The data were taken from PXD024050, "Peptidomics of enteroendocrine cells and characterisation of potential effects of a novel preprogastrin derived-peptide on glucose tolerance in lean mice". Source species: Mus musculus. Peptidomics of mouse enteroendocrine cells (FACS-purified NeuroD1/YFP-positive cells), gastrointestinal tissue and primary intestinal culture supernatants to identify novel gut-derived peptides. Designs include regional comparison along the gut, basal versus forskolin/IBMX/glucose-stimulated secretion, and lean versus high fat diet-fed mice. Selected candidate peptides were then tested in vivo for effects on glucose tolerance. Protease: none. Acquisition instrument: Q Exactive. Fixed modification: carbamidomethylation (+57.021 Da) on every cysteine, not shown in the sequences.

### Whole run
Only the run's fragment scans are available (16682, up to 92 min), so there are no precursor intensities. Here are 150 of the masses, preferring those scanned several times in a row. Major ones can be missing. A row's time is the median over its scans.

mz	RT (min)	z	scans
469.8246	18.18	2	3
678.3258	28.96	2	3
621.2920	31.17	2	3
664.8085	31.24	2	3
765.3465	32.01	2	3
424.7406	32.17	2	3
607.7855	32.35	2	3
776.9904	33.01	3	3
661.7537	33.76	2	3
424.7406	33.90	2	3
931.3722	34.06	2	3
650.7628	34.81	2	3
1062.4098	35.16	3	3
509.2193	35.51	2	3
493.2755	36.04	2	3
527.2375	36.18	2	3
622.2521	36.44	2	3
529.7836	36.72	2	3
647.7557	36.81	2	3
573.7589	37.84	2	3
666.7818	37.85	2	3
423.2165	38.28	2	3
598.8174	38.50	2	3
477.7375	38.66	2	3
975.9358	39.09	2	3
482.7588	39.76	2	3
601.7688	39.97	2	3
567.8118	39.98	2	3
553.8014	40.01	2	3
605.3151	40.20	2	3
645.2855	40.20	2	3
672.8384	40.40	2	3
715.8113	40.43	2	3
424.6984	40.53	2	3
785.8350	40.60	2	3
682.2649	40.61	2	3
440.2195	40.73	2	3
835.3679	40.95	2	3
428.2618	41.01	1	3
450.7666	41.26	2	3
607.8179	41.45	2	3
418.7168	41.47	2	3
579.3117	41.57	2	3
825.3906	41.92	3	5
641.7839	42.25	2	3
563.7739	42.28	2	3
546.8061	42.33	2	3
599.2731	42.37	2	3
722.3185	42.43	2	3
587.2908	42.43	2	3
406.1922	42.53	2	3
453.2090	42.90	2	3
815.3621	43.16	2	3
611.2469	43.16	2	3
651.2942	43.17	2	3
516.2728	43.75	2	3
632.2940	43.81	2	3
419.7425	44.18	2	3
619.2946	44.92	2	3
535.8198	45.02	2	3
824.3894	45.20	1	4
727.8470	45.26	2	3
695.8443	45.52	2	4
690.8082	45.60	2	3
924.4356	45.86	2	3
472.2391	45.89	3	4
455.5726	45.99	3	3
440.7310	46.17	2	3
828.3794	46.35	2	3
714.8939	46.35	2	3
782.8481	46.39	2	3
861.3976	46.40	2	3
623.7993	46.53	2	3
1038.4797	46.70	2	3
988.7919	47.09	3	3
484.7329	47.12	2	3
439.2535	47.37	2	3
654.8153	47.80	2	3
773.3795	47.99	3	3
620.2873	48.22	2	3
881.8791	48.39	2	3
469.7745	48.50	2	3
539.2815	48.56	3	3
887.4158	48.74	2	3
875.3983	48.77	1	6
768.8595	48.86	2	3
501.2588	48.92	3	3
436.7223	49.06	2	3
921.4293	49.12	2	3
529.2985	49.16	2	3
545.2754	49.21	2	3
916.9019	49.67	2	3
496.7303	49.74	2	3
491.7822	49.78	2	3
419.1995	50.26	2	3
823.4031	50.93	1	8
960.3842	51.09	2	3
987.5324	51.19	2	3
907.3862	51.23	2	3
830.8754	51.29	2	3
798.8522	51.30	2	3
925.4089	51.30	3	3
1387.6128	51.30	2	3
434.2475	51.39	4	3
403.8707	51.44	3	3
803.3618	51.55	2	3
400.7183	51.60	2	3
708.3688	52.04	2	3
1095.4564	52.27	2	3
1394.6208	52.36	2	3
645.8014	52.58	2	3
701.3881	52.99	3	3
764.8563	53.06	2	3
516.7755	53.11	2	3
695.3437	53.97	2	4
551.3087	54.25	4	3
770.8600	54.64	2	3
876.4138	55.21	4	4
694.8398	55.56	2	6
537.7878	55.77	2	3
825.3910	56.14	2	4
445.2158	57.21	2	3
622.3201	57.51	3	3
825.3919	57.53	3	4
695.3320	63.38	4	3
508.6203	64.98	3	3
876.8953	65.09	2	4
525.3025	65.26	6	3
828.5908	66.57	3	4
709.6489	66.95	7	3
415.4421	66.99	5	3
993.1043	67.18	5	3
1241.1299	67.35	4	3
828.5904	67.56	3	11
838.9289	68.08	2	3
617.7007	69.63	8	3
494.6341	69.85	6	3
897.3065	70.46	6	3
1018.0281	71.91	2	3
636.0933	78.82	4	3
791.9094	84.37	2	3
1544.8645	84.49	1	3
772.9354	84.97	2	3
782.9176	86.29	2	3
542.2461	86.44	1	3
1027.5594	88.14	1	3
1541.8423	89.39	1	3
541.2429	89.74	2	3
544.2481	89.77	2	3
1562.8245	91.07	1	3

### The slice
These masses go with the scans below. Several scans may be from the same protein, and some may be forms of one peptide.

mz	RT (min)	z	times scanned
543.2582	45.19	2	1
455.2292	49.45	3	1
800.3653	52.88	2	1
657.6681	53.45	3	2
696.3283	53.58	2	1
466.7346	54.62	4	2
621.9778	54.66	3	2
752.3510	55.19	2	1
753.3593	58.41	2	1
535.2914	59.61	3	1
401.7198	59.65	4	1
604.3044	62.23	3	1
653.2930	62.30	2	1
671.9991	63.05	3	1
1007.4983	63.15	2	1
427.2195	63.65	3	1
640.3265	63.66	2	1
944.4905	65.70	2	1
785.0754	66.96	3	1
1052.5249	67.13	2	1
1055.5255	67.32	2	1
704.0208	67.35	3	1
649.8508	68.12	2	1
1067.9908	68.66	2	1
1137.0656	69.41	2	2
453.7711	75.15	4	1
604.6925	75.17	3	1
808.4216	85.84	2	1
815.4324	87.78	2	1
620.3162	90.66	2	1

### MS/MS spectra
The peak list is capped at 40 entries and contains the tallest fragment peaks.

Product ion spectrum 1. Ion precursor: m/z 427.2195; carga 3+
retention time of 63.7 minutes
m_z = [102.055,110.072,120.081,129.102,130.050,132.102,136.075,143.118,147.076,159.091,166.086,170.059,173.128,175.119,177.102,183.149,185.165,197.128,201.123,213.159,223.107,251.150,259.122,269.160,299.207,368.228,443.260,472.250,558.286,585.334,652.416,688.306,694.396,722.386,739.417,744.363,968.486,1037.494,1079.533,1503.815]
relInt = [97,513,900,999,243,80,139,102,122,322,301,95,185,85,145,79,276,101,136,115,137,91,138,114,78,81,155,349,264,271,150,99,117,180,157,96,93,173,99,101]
First choice: KGISGDWKNQF
Assignment confidence: very strong, 99%
Protein: Sulfotransferase 1 family member D1 (Sult1d1, Q3UZZ6)
Peaks accounted for: 120.08: imm F, 159.09: imm W, 166.09: y1, 299.21: b3, 368.23: b4-H2O, 443.26: b5, 558.29: b6, 744.36: b7, 968.49: b9-H2O

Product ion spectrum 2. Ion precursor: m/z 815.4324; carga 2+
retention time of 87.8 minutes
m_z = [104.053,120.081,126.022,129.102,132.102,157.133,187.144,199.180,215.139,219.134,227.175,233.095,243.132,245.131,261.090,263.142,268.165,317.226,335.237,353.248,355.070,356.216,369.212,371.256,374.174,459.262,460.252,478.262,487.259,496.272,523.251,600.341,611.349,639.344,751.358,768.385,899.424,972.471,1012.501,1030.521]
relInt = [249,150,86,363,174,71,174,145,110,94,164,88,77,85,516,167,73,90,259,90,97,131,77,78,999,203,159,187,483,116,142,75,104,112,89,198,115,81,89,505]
First choice: MELIIPGITNGVEML
Assignment confidence: strong, 90%
Protein: Sulfotransferase 1 family member D1 (Sult1d1, Q3UZZ6)
Peaks accounted for: 104.05: imm M, 132.10: y1, 187.14: int. IT-CO, 199.18: int. LI-CO, 215.14: int. IT, 227.18: int. LI, 233.10: a2, 243.13: int. EL, 245.13: y2-H2O, 261.09: b2, 263.14: y2, 268.17: int. IPG, 356.22: int. ELI, 369.21: int. PGIT, 374.17: b3, 459.26: a4, 487.26: b4, 600.34: b5, 1030.52: y10

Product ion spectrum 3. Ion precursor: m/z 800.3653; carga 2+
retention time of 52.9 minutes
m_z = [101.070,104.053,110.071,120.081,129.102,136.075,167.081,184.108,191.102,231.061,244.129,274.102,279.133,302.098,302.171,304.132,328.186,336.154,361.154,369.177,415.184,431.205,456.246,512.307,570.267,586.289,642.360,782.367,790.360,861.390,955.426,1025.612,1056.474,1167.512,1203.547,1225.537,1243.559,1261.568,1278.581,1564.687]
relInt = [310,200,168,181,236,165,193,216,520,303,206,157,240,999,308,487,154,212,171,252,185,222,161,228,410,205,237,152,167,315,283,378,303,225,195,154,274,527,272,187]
First choice: QMGTNKFASQQGMTA
Assignment confidence: weak, 60%
Protein: Calponin-1 (Cnn1, Q08091), if the peptide is right
Peaks accounted for: 101.07: a1, 104.05: imm M, 120.08: imm F, 191.10: y2, 304.13: y3-H2O, 361.15: y4-H2O, 431.21: b8-NH3^2, 790.36: b7-NH3, 861.39: b8-NH3, 1203.55: b11-H2O, 1261.57: b12-NH3, 1278.58: b12

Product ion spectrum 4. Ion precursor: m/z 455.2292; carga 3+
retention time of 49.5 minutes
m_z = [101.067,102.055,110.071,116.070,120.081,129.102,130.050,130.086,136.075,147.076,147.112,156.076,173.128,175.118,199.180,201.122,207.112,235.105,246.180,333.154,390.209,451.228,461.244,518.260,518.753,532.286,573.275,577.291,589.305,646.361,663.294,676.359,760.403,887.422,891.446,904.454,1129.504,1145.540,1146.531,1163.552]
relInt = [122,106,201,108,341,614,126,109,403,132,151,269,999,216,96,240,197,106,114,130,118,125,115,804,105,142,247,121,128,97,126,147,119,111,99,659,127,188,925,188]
First choice: SLQMGSNKGASQR
Assignment confidence: very strong, 99%
Protein: Calponin-1 (Cnn1, Q08091)
Peaks accounted for: 173.13: a2, 175.12: y1, 201.12: b2, 390.21: y3, 461.24: y4, 518.26: y5, 573.28: y11-H2O^2, 646.36: y6, 760.40: y7, 887.42: y9-NH3, 904.45: y9, 1145.54: y11-H2O, 1146.53: y11-NH3, 1163.55: y11

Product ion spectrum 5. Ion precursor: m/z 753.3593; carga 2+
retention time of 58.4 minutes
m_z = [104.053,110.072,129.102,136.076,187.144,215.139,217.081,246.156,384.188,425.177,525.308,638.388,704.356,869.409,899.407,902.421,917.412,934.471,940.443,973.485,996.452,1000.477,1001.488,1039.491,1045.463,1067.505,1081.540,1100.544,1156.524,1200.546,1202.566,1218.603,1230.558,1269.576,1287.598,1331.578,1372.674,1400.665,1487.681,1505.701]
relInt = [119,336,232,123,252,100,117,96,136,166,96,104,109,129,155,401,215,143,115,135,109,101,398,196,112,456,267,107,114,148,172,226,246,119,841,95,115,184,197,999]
First choice: (ac)-SSAHFNRGPAYGLS
Assignment confidence: very strong, 99%
Protein: Calponin-1 (Cnn1, Q08091)
Peaks accounted for: 110.07: imm H, 136.08: imm Y, 217.08: b2, 425.18: b4, 899.41: b8, 934.47: y9, 996.45: b9, 1067.51: b10, 1081.54: y10, 1202.57: a11, 1218.60: y11, 1230.56: b11, 1269.58: b12-H2O, 1287.60: b12, 1372.67: a13, 1400.67: b13, 1505.70: prec

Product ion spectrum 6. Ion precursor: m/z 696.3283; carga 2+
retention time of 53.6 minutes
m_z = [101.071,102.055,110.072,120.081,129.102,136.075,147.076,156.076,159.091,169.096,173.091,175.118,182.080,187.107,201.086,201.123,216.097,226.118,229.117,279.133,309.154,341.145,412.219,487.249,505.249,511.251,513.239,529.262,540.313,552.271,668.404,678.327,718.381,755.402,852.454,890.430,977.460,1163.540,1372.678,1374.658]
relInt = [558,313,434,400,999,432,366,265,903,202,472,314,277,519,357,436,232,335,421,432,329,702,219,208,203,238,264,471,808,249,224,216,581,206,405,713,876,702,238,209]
First choice: VEWSGDGSGTLQR
Assignment confidence: strong, 90%
Protein: Kinesin light chain 4 (Klc4, Q9DBS5)
Peaks accounted for: 101.07: imm Q, 102.06: imm E, 159.09: imm W, 175.12: y1, 201.12: a2, 229.12: b2, 718.38: y7, 890.43: y9, 977.46: y10, 1163.54: y11

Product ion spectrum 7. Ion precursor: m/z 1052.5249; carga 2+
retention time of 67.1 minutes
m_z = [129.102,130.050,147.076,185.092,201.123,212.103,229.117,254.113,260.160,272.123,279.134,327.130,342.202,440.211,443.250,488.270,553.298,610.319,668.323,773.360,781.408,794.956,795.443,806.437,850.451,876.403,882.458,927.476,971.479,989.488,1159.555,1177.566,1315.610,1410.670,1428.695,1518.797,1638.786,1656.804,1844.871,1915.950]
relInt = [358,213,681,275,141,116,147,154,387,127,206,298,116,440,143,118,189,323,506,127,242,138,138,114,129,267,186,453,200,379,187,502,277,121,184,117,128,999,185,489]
First choice: STPSSSNSTSKLPNDLLDLQ
Assignment confidence: strong, 90%
Protein: Phosphatidylinositol-binding clathrin assembly protein (Picalm, Q7M6Y3)
Peaks accounted for: 130.05: y1-NH3, 147.08: y1, 254.11: int. PSS-H2O, 260.16: y2, 272.12: int. PSS, 327.13: int. PND, 342.20: int. DLL, 440.21: int. LPND, 488.27: y4, 553.30: int. PNDLL, 668.32: int. PNDLLD, 927.48: y8, 1159.56: b12-H2O, 1177.57: b12, 1844.87: b18, 1915.95: y18

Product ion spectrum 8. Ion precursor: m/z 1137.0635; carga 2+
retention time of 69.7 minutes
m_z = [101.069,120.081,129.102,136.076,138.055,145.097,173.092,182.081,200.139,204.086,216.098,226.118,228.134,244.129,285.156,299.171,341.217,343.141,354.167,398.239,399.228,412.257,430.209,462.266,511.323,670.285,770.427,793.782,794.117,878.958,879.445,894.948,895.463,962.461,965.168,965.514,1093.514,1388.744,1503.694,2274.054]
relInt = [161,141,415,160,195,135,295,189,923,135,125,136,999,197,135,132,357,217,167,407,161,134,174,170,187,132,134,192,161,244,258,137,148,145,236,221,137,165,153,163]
First choice: NIIGLQMGTNKFASQQGMTAY
Assignment confidence: strong, 90%
Protein: Calponin-1 (Cnn1, Q08091)
Peaks accounted for: 120.08: imm F, 136.08: imm Y, 145.10: int. TA-CO, 173.09: int. TA, 182.08: y1, 200.14: a2, 216.10: int. TN, 228.13: b2, 299.17: int. GLQ, 341.22: b3, 354.17: y3, 398.24: b4, 412.26: int. IGLQ, 430.21: int. GLQM, 511.32: b5, 670.29: y6, 770.43: b7, 894.95: b17^2, 1388.74: b13, 1503.69: y14

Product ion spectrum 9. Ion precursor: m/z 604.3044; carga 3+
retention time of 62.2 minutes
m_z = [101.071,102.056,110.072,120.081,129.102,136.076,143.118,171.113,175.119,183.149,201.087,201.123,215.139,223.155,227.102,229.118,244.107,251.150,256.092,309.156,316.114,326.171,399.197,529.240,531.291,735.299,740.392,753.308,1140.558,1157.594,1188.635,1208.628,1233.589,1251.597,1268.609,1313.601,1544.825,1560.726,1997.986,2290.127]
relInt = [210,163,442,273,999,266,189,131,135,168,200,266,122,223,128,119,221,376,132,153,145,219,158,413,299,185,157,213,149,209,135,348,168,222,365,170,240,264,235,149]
First choice: HLYDPKLGTDQPLDQA
Assignment confidence: strong, 90%
Protein: Calponin-1 (Cnn1, Q08091)
Peaks accounted for: 101.07: imm Q, 110.07: imm H, 136.08: imm Y, 201.09: y2-NH3, 223.16: a2, 251.15: b2, 316.11: y3-NH3, 529.24: b4, 1140.56: b10, 1251.60: b11-NH3, 1268.61: b11, 1560.73: y14

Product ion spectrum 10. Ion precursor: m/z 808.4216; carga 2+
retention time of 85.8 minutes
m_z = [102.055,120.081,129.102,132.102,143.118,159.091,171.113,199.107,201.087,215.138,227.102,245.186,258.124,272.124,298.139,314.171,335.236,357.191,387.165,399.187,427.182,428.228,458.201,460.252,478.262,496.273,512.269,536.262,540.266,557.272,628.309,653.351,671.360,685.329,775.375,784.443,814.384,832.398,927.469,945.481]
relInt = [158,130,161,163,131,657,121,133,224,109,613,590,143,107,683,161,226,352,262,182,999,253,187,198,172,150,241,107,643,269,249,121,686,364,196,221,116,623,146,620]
First choice: AVWAEAGFLPEAELL
Assignment confidence: very strong, 99%
Protein: Transketolase (Tkt, P40142)
Peaks accounted for: 102.06: imm E, 120.08: imm F, 132.10: y1, 143.12: a2, 159.09: imm W, 171.11: b2, 199.11: int. PE-CO, 201.09: int. AE, 227.10: int. PE, 245.19: y2, 258.12: int. WA, 272.12: int. AEA, 298.14: int. PEA, 314.17: int. AEL, 357.19: b3, 387.17: int. WAE, 427.18: int. PEAE, 428.23: b4, 458.20: int. WAEA, 540.27: int. PEAEL, 557.27: b5, 628.31: b6, 653.35: y6-H2O, 671.36: y6, 685.33: b7, 784.44: y7, 814.38: b8-H2O, 832.40: b8, 927.47: b9-H2O, 945.48: b9

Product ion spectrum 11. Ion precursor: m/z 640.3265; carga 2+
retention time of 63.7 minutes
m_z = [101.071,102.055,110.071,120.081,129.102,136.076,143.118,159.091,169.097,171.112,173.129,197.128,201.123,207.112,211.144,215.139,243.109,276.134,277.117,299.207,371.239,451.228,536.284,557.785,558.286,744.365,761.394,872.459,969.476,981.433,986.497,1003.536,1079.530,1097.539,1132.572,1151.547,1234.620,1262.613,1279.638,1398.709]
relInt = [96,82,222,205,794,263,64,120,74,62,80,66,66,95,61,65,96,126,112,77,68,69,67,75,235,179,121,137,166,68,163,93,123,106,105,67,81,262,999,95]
Same neutral mass as scan 1, in a different charge state and at about the same time. Recurring here: scan 1's b3, b6 and b7.
First choice: KGISGDWKNQF
Assignment confidence: very strong, 99%
Protein: Sulfotransferase 1 family member D1 (Sult1d1, Q3UZZ6)
Peaks accounted for: 101.07: imm Q, 120.08: imm F, 159.09: imm W, 169.10: b2-NH3, 276.13: y2-H2O, 277.12: y2-NH3, 299.21: b3, 536.28: y4, 557.79: b10^2, 558.29: b6, 744.37: b7, 872.46: b8, 969.48: b9-NH3, 981.43: y8, 986.50: b9, 1097.54: b10-NH3, 1151.55: y10, 1279.64: prec

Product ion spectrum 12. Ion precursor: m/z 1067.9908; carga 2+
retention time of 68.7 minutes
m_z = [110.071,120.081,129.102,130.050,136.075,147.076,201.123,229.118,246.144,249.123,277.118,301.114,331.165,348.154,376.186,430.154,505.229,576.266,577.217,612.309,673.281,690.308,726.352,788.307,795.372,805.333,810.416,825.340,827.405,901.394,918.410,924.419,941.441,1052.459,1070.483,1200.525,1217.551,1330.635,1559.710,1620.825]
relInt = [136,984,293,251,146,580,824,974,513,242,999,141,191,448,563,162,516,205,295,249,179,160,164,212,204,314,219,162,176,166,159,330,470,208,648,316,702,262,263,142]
First choice: DIFEANDLFENTNHTQVQ
Assignment confidence: very strong, 99%
Protein: Calponin-1 (Cnn1, Q08091)
Peaks accounted for: 110.07: imm H, 120.08: imm F, 130.05: y1-NH3, 147.08: y1, 201.12: a2, 229.12: b2, 246.14: y2, 249.12: int. FE-CO, 277.12: int. FE, 301.11: int. AND, 348.15: int. FEA, 376.19: b3, 430.15: int. EAND, 505.23: b4, 576.27: b5, 612.31: y5, 673.28: b6-NH3, 690.31: b6, 726.35: y6, 788.31: b7-NH3, 805.33: b7, 827.41: y7, 901.39: b8-NH3, 918.41: b8, 924.42: y8-NH3, 941.44: y8, 1070.48: y9, 1200.53: y10-NH3, 1217.55: y10, 1330.64: y11, 1559.71: y13

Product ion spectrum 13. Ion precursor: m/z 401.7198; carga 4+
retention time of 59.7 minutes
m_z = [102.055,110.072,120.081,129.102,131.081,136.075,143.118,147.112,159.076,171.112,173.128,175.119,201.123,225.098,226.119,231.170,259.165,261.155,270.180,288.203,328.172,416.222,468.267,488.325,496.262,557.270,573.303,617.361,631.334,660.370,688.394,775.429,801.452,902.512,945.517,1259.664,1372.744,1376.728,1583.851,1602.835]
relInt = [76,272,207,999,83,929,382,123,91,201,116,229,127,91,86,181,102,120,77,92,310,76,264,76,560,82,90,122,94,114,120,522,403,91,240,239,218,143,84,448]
First choice: NRGPAYGLSAEVKNK
Assignment confidence: very strong, 99%
Protein: Calponin-1 (Cnn1, Q08091)
Peaks accounted for: 102.06: imm E, 129.10: y1-H2O, 131.08: y2^2, 136.08: imm Y, 147.11: y1, 226.12: int. GPA, 261.16: y2, 328.17: b3, 468.27: a5, 496.26: b5, 617.36: y5, 688.39: y6, 775.43: y7, 1259.66: y12-NH3

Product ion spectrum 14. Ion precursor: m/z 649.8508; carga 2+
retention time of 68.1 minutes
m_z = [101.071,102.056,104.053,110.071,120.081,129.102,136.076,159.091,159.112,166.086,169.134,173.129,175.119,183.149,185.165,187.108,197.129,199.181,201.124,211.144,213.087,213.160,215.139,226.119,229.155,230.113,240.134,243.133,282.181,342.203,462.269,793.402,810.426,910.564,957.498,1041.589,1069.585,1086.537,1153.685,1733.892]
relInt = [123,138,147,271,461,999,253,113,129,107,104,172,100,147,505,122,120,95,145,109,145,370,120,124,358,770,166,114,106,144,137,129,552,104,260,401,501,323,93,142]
First choice: VLEFPRPVMPN
Assignment confidence: strong, 90%
Protein: UDP-glucuronosyltransferase 1A7 (Ugt1a7, Q6ZQM8) (or a close relative)
Peaks accounted for: 102.06: imm E, 104.05: imm M, 120.08: imm F, 169.13: int. PV-CO, 185.17: a2, 197.13: int. PV, 213.09: y2-NH3, 213.16: b2, 215.14: int. LE-CO, 230.11: y2, 243.13: int. LE, 342.20: b3, 793.40: y7-NH3, 810.43: y7, 957.50: y8, 1041.59: a9, 1069.59: b9, 1086.54: y9

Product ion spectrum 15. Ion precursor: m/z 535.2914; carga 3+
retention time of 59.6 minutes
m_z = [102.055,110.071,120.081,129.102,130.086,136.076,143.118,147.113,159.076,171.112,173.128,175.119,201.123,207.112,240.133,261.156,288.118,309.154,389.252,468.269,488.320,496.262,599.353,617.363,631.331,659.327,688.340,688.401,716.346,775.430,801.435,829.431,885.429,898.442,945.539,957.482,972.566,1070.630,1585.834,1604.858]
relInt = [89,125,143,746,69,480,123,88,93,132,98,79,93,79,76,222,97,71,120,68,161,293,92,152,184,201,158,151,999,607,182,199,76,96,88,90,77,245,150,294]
Same neutral mass as scan 13, in a different charge state and at about the same time. Shared peaks include that scan's b5, y1, y2, y5, y6 and y7.
First choice: NRGPAYGLSAEVKNK
Assignment confidence: very strong, 99%
Protein: Calponin-1 (Cnn1, Q08091)
Peaks accounted for: 102.06: imm E, 129.10: y1-H2O, 130.09: y1-NH3, 136.08: imm Y, 143.12: int. GL-CO, 147.11: y1, 159.08: int. SA, 171.11: int. GL, 173.13: int. LS-CO, 201.12: int. LS, 261.16: y2, 288.12: int. SAE, 389.25: y3, 468.27: a5, 488.32: y4, 496.26: b5, 599.35: y5-H2O, 617.36: y5, 631.33: a6, 659.33: b6, 688.40: y6, 716.35: b7, 775.43: y7, 801.44: a8, 829.43: b8, 945.54: y9

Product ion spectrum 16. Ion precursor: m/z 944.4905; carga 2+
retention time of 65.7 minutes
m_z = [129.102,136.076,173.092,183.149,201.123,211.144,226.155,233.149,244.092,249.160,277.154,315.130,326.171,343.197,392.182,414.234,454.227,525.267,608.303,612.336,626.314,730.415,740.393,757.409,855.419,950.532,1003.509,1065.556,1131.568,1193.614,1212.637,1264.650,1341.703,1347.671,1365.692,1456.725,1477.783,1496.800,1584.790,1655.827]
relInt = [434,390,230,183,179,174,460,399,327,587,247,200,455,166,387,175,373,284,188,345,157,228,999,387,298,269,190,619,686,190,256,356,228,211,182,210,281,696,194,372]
First choice: LYDPKLGTDQPLDQATI
Assignment confidence: very strong, 99%
Protein: Calponin-1 (Cnn1, Q08091)
Peaks accounted for: 136.08: imm Y, 173.09: int. AT, 183.15: int. PL-CO, 211.14: int. PL, 226.16: int. PK, 233.15: y2, 244.09: int. DQ, 249.16: a2, 277.15: b2, 315.13: int. DQA, 326.17: int. PLD, 392.18: b3, 414.23: y4-H2O, 454.23: int. DQPL, 525.27: int. PLDQA, 612.34: int. PKLGTD, 626.31: int. PLDQAT, 730.42: b6, 757.41: y7, 1003.51: b9, 1131.57: b10, 1341.70: b12, 1456.73: b13, 1496.80: y14, 1584.79: b14, 1655.83: b15

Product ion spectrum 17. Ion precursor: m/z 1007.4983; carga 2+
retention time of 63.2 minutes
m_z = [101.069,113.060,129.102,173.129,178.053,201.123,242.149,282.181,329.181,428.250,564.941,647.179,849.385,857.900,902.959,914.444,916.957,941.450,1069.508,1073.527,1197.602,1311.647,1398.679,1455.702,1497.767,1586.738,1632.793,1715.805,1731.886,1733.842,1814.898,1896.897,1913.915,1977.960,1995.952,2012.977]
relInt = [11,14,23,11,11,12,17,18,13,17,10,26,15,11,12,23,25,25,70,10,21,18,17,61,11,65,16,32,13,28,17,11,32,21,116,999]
First choice: VSLQMGSNKGASQRGMTVY
Assignment confidence: very strong, 99%
Protein: Calponin-1 (Cnn1, Q08091)
Peaks accounted for: 101.07: imm Q, 282.18: b3-H2O, 329.18: int. SLQ, 428.25: b4, 849.39: y16-NH3^2, 857.90: y16^2, 914.44: y17^2, 916.96: b18^2, 941.45: y8, 1069.51: y10, 1197.60: y11, 1311.65: y12, 1398.68: y13, 1455.70: y14, 1586.74: y15, 1632.79: b16, 1733.84: b17, 1814.90: b18-H2O, 1896.90: y18-H2O

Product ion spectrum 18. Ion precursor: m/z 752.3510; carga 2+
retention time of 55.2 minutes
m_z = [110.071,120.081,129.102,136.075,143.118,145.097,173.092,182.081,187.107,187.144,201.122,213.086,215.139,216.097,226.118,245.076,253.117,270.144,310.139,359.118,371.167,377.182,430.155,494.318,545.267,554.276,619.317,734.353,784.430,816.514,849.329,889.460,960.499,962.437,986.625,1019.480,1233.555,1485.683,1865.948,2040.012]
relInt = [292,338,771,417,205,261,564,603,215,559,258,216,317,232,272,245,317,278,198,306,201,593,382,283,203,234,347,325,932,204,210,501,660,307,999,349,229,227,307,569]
First choice: GTNKFASQQGMTAY
Assignment confidence: strong, 90%
Protein: Calponin-1 (Cnn1, Q08091)
Peaks accounted for: 120.08: imm F, 136.08: imm Y, 182.08: y1, 253.12: y2, 619.32: b6, 1019.48: b10, 1233.56: b12-H2O

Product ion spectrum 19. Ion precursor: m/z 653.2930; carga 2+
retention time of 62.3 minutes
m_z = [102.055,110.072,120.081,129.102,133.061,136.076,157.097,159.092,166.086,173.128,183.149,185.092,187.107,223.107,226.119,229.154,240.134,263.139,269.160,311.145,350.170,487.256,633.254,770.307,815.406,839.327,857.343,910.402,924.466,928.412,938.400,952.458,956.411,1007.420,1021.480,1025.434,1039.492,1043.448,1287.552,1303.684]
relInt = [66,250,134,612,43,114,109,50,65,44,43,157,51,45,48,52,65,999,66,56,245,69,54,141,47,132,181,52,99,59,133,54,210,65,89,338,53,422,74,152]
First choice: KEEMDHSVSPF
Assignment confidence: very strong, 99%
Protein: Sulfotransferase 1 family member D1 (Sult1d1, Q3UZZ6)
Peaks accounted for: 102.06: imm E, 110.07: imm H, 120.08: imm F, 157.10: int. SP-CO, 166.09: y1, 185.09: int. SP, 187.11: int. SV, 240.13: b2-H2O, 263.14: y2, 350.17: y3, 633.25: b5, 770.31: b6, 839.33: b7-H2O, 857.34: b7, 928.41: a8, 938.40: b8-H2O, 956.41: b8, 1025.43: b9-H2O, 1043.45: b9

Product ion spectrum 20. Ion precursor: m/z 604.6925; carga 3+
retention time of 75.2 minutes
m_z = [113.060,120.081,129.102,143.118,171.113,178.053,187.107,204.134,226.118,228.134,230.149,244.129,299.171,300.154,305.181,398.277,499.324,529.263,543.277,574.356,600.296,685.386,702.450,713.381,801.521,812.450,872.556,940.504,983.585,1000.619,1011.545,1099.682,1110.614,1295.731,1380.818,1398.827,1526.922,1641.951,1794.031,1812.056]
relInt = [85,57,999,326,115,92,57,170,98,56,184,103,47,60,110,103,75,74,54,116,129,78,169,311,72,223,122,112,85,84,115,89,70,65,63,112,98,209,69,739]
First choice: GIDKDAIVQAVKGLVTKG
Assignment confidence: very strong, 99%
Protein: Transketolase (Tkt, P40142)
Peaks accounted for: 143.12: a2, 171.11: b2, 187.11: y2-NH3, 204.13: y2, 228.13: int. VQ, 230.15: int. TK, 244.13: int. DK, 299.17: int. VQA, 300.15: int. DAI, 305.18: y3, 398.28: int. VKGL, 499.32: y5-H2O, 529.26: b5, 574.36: y6, 600.30: b6, 685.39: a7, 702.45: y7, 713.38: b7, 801.52: y8, 812.45: b8, 872.56: y9, 940.50: b9, 983.59: y10-NH3, 1000.62: y10, 1011.55: b10, 1099.68: y11, 1110.61: b11, 1295.73: b13, 1380.82: y14-H2O, 1398.83: y14, 1526.92: y15, 1641.95: y16, 1812.06: prec

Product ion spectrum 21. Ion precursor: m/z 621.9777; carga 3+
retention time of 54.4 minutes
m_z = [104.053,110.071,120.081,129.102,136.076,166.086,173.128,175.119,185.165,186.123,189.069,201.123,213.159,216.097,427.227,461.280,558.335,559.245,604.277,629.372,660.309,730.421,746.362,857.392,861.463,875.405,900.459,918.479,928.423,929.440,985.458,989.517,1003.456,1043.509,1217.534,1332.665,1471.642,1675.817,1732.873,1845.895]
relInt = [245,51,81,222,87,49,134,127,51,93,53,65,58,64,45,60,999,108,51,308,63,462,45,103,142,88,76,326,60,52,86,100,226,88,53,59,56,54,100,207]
First choice: MGTNKGASQAGMTAPGTKR
Assignment confidence: very strong, 99%
Protein: Calponin-1 (Cnn1, Q08091)
Peaks accounted for: 104.05: imm M, 175.12: y1, 186.12: int. KG, 189.07: b2, 216.10: int. TN, 461.28: y4, 558.34: y5, 559.25: b12-NH3^2, 629.37: y6, 660.31: b7, 730.42: y7, 857.39: b9-H2O, 861.46: y8, 875.41: b9, 918.48: y9, 928.42: b10-H2O, 985.46: b11-H2O, 989.52: y10, 1003.46: b11, 1217.53: b13-H2O, 1332.67: y14, 1732.87: y18

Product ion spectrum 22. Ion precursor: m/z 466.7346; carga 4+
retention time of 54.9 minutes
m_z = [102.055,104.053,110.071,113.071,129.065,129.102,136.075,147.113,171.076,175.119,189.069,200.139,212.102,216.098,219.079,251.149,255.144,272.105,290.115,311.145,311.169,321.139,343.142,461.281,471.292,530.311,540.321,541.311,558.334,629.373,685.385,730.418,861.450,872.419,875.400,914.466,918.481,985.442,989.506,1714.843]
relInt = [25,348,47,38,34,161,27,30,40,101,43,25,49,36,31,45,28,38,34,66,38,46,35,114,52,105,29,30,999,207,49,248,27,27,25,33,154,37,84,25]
Same neutral mass as scan 21, in a different charge state and at about the same time. Shared peaks include that scan's b9, y1, y4, y5, y6, y7, y8 and y9.
First choice: MGTNKGASQAGMTAPGTKR
Assignment confidence: very strong, 99%
Protein: Calponin-1 (Cnn1, Q08091)
Peaks accounted for: 104.05: imm M, 129.07: int. GA, 175.12: y1, 189.07: b2, 216.10: int. TN, 272.11: b3-H2O, 290.12: b3, 461.28: y4, 540.32: y5-H2O, 541.31: y5-NH3, 558.33: y5, 629.37: y6, 730.42: y7, 861.45: y8, 875.40: b9, 918.48: y9, 985.44: b11-H2O

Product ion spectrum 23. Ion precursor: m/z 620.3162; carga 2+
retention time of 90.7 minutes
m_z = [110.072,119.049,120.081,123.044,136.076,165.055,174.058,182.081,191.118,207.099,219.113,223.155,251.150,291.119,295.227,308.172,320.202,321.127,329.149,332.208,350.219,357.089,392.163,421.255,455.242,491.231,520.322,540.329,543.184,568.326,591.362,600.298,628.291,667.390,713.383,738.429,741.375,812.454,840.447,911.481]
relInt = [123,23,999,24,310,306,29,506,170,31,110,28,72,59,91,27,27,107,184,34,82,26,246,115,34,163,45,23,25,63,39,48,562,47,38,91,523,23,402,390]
First choice: (pyro)-QTSVGAISLAFY
Assignment confidence: moderate, 75%
Protein: b(0,+)-type amino acid transporter 1 (Slc7a9, Q9QXA6), if the peptide is right
Peaks accounted for: 120.08: imm F, 136.08: imm Y, 182.08: y1, 191.12: int. AF-CO, 219.11: int. AF, 329.15: y2, 600.30: y5, 713.38: y6, 812.45: a9, 840.45: b9, 911.48: b10

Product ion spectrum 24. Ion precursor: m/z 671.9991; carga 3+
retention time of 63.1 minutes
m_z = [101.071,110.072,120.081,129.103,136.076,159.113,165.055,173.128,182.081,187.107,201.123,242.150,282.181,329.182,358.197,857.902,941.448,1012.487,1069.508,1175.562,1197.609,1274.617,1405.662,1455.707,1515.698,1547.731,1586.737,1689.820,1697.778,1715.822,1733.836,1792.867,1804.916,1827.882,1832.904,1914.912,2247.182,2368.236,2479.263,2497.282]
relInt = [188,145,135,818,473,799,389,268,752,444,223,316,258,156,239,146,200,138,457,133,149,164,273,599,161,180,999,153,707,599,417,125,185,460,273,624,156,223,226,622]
The same neutral mass as scan 17, at another charge and at about the same time. Shared peaks include scan 17's b17, y8, y10, y11, y14, y15 and y16^2.
First choice: VSLQMGSNKGASQRGMTVY
Assignment confidence: very strong, 99%
Protein: Calponin-1 (Cnn1, Q08091)
Peaks accounted for: 101.07: imm Q, 136.08: imm Y, 159.11: a2, 173.13: int. SL-CO, 182.08: y1, 187.11: b2, 201.12: int. SL, 242.15: int. LQ, 282.18: b3-H2O, 329.18: int. SLQ, 857.90: y16^2, 941.45: y8, 1012.49: y9, 1069.51: y10, 1197.61: y11, 1455.71: y14, 1586.74: y15, 1697.78: y16-NH3, 1715.82: b17-H2O, 1733.84: b17, 1804.92: a18, 1827.88: y17, 1832.90: b18, 1914.91: y18

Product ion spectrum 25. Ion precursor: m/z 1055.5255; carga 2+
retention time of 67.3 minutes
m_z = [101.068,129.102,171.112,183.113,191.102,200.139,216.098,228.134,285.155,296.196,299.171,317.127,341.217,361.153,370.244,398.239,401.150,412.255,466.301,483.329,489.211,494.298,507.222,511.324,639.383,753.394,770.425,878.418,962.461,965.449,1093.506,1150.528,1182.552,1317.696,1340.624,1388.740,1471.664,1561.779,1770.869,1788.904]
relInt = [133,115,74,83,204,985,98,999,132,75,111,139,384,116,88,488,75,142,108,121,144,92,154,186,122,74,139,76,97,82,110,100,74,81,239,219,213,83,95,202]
Relative to scan 8, this peptide measures about 163.08 Da lighter. Shared peaks include scan 8's b2, b3, b4, b5, b7 and b13. Shifted by that mass: that scan's y14 to 1340.62 (y13 here).
First choice: NIIGLQMGTNKFASQQGMTA
Assignment confidence: very strong, 99%
Protein: Calponin-1 (Cnn1, Q08091)
Peaks accounted for: 171.11: int. IG, 191.10: y2, 200.14: a2, 216.10: int. TN, 228.13: b2, 299.17: int. GLQ, 317.13: int. QMG, 341.22: b3, 361.15: y4-H2O, 370.24: a4, 398.24: b4, 412.26: int. IGLQ, 483.33: a5, 489.21: y5-H2O, 494.30: b5-NH3, 507.22: y5, 511.32: b5, 639.38: b6, 753.39: b7-NH3, 770.43: b7, 1182.55: y11, 1317.70: b12, 1340.62: y13, 1388.74: b13, 1471.66: y14, 1788.90: b17

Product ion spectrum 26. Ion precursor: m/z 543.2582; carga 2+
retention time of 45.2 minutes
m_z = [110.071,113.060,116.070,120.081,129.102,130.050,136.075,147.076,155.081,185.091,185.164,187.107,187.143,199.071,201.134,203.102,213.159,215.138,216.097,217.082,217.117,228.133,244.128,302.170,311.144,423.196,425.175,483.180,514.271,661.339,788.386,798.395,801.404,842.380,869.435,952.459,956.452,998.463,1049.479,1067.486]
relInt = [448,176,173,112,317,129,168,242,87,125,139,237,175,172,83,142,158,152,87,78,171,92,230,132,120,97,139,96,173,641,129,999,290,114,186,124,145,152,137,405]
Relative to scan 5, this peptide measures about 420.20 Da lighter. The peaks in common include that scan's b2 and b4. Shifted by that mass: that scan's y9 to 514.27 (y5 here), y10 to 661.34 (y6 here), y11 to 798.40 (y7 here).
First choice: (ac)-SSAHFNRGPA
Assignment confidence: very strong, 99%
Protein: Calponin-1 (Cnn1, Q08091)
Peaks accounted for: 110.07: imm H, 120.08: imm F, 130.05: b1, 155.08: int. GP, 187.11: y2, 199.07: b2-H2O, 217.08: b2, 244.13: y3, 425.18: b4, 514.27: y5, 661.34: y6, 798.40: y7, 842.38: b7, 869.44: y8

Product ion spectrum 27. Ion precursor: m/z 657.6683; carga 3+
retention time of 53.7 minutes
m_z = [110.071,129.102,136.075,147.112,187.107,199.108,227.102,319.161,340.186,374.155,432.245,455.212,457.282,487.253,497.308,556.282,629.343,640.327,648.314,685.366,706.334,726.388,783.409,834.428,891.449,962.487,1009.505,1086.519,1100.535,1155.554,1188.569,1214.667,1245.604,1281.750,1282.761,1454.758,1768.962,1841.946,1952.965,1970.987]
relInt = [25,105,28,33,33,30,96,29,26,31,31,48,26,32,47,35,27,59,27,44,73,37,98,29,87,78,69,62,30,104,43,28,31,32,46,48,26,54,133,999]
First choice: EARAQIGGPEAGKSEQSGAK
Assignment confidence: strong, 90%
Protein: Heat shock protein beta-1 (Hspb1, P14602)
Peaks accounted for: 129.10: y1-H2O, 147.11: y1, 556.28: b5, 706.33: y7, 726.39: b7, 783.41: b8, 834.43: y8, 891.45: y9, 962.49: y10, 1009.51: b10, 1245.60: y13, 1841.95: y19, 1970.99: prec

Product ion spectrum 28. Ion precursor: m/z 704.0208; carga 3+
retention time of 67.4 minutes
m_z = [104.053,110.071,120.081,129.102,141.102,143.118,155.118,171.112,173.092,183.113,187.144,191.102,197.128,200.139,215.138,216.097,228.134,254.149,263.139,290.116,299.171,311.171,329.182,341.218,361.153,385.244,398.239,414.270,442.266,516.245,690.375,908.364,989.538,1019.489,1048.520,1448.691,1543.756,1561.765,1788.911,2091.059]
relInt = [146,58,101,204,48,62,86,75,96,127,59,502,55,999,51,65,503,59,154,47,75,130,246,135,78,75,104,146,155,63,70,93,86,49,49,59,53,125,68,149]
Same neutral mass as scan 25, in a different charge state and at about the same time. Recurring here: that scan's b2, b3, b4, b17 and y2.
First choice: NIIGLQMGTNKFASQQGMTA
Assignment confidence: strong, 90%
Protein: Calponin-1 (Cnn1, Q08091)
Peaks accounted for: 104.05: imm M, 120.08: imm F, 143.12: int. IG-CO, 171.11: int. IG, 173.09: y2-H2O, 191.10: y2, 200.14: a2, 216.10: int. TN, 228.13: b2, 290.12: int. MGT, 299.17: int. GLQ, 341.22: b3, 361.15: y4-H2O, 398.24: b4, 1788.91: b17

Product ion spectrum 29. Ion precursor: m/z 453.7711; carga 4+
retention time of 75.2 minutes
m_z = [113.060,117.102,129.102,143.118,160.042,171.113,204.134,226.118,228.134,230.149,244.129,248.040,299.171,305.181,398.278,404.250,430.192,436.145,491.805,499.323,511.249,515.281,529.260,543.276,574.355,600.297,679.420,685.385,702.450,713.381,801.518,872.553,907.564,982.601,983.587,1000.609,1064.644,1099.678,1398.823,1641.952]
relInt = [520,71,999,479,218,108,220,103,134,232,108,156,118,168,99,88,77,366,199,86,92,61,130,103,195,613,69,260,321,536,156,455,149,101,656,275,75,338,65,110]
Same neutral mass as scan 20, at another charge and at about the same time. Shared peaks include scan 20's y6, y7, y8, y9, y10, y11, y14 and y16.
First choice: GIDKDAIVQAVKGLVTKG
Assignment confidence: very strong, 99%
Protein: Transketolase (Tkt, P40142)
Peaks accounted for: 143.12: a2, 171.11: b2, 204.13: y2, 228.13: int. VQ, 230.15: int. TK, 244.13: int. DK, 299.17: int. VQA, 305.18: y3, 398.28: int. VKGL, 404.25: y4, 430.19: int. DKDA, 491.81: y10-H2O^2, 499.32: y5-H2O, 511.25: b5-H2O, 529.26: b5, 574.36: y6, 600.30: b6, 685.39: a7, 702.45: y7, 713.38: b7, 801.52: y8, 872.55: y9, 982.60: y10-H2O, 983.59: y10-NH3, 1000.61: y10, 1099.68: y11, 1398.82: y14, 1641.95: y16

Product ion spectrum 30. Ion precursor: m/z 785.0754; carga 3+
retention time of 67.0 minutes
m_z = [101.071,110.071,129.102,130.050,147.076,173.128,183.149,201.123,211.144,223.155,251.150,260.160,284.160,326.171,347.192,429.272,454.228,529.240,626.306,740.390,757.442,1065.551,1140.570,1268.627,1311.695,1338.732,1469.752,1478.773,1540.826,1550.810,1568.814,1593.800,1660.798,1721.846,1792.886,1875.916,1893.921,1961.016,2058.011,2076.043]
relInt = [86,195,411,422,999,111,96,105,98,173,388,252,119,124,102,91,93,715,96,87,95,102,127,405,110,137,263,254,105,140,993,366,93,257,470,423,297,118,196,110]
Compared with scan 9, the neutral mass is about 542.31 Da heavier. Shared peaks include that scan's b2, b4, b10 and b11.
First choice: HLYDPKLGTDQPLDQATISLQ
Assignment confidence: very strong, 99%
Protein: Calponin-1 (Cnn1, Q08091)
Peaks accounted for: 101.07: imm Q, 110.07: imm H, 130.05: y1-NH3, 147.08: y1, 173.13: int. IS-CO, 183.15: int. PL-CO, 201.12: int. IS, 211.14: int. PL, 223.16: a2, 251.15: b2, 260.16: y2, 326.17: int. PLD, 347.19: y3, 454.23: int. DQPL, 529.24: b4, 626.31: b11-NH3^2, 1140.57: b10, 1268.63: b11, 1478.77: b13, 1593.80: b14, 1721.85: b15, 1792.89: b16, 1875.92: b17-H2O, 1893.92: b17, 2076.04: b19-H2O

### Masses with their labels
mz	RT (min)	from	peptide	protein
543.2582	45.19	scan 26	(ac)-SSAHFNRGPA	Cnn1
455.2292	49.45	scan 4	SLQMGSNKGASQR	Cnn1
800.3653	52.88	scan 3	QMGTNKFASQQGMTA (uncertain)	Cnn1, if the peptide is right
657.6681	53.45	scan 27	EARAQIGGPEAGKSEQSGAK	Hspb1
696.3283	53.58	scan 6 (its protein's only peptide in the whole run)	VEWSGDGSGTLQR	Klc4 (rests on one peptide)
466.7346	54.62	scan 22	MGTNKGASQAGMTAPGTKR	Cnn1
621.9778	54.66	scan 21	MGTNKGASQAGMTAPGTKR	Cnn1
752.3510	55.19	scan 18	GTNKFASQQGMTAY	Cnn1
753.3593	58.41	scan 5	(ac)-SSAHFNRGPAYGLS	Cnn1
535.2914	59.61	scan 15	NRGPAYGLSAEVKNK	Cnn1
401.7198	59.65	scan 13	NRGPAYGLSAEVKNK	Cnn1
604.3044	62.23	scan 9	HLYDPKLGTDQPLDQA	Cnn1
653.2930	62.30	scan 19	KEEMDHSVSPF	Sult1d1
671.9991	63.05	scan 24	VSLQMGSNKGASQRGMTVY	Cnn1
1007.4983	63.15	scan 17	VSLQMGSNKGASQRGMTVY	Cnn1
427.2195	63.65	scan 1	KGISGDWKNQF	Sult1d1
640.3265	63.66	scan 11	KGISGDWKNQF	Sult1d1
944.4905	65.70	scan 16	LYDPKLGTDQPLDQATI	Cnn1
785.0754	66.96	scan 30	HLYDPKLGTDQPLDQATISLQ	Cnn1
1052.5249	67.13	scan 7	STPSSSNSTSKLPNDLLDLQ	Picalm
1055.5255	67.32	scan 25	NIIGLQMGTNKFASQQGMTA	Cnn1
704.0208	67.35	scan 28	NIIGLQMGTNKFASQQGMTA	Cnn1
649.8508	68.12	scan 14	VLEFPRPVMPN	Ugt1a7 (or a close relative)
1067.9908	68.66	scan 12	DIFEANDLFENTNHTQVQ	Cnn1
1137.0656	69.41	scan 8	NIIGLQMGTNKFASQQGMTAY	Cnn1
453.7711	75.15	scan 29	GIDKDAIVQAVKGLVTKG	Tkt
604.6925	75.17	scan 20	GIDKDAIVQAVKGLVTKG	Tkt
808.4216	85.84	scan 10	AVWAEAGFLPEAELL	Tkt
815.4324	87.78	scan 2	MELIIPGITNGVEML	Sult1d1
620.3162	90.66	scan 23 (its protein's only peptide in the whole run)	(pyro)-QTSVGAISLAFY (uncertain)	Slc7a9, if the peptide is right (rests on one peptide)

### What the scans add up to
- Scans 1, 2, 11 and 19: 3 peptides of Sulfotransferase 1 family member D1 (Sult1d1, Q3UZZ6). These scans cover residues 82-96, 245-255 and 258-268 of its 295 residues.
- Scans 4, 5, 8, 9, 12, 13, 15, 16, 17, 18, 21, 22, 24, 25, 26, 28 and 30: 13 peptides of Calponin-1 (Cnn1, Q08091). These scans cover residues 2-21, 104-121, 162-182, 187-226 and 243-261 of its 297 residues. Scan 3 may belong here too.
- Scans 10, 20 and 29: 2 peptides of Transketolase (Tkt, P40142). These scans cover residues 84-98 and 606-623 of its 623 residues.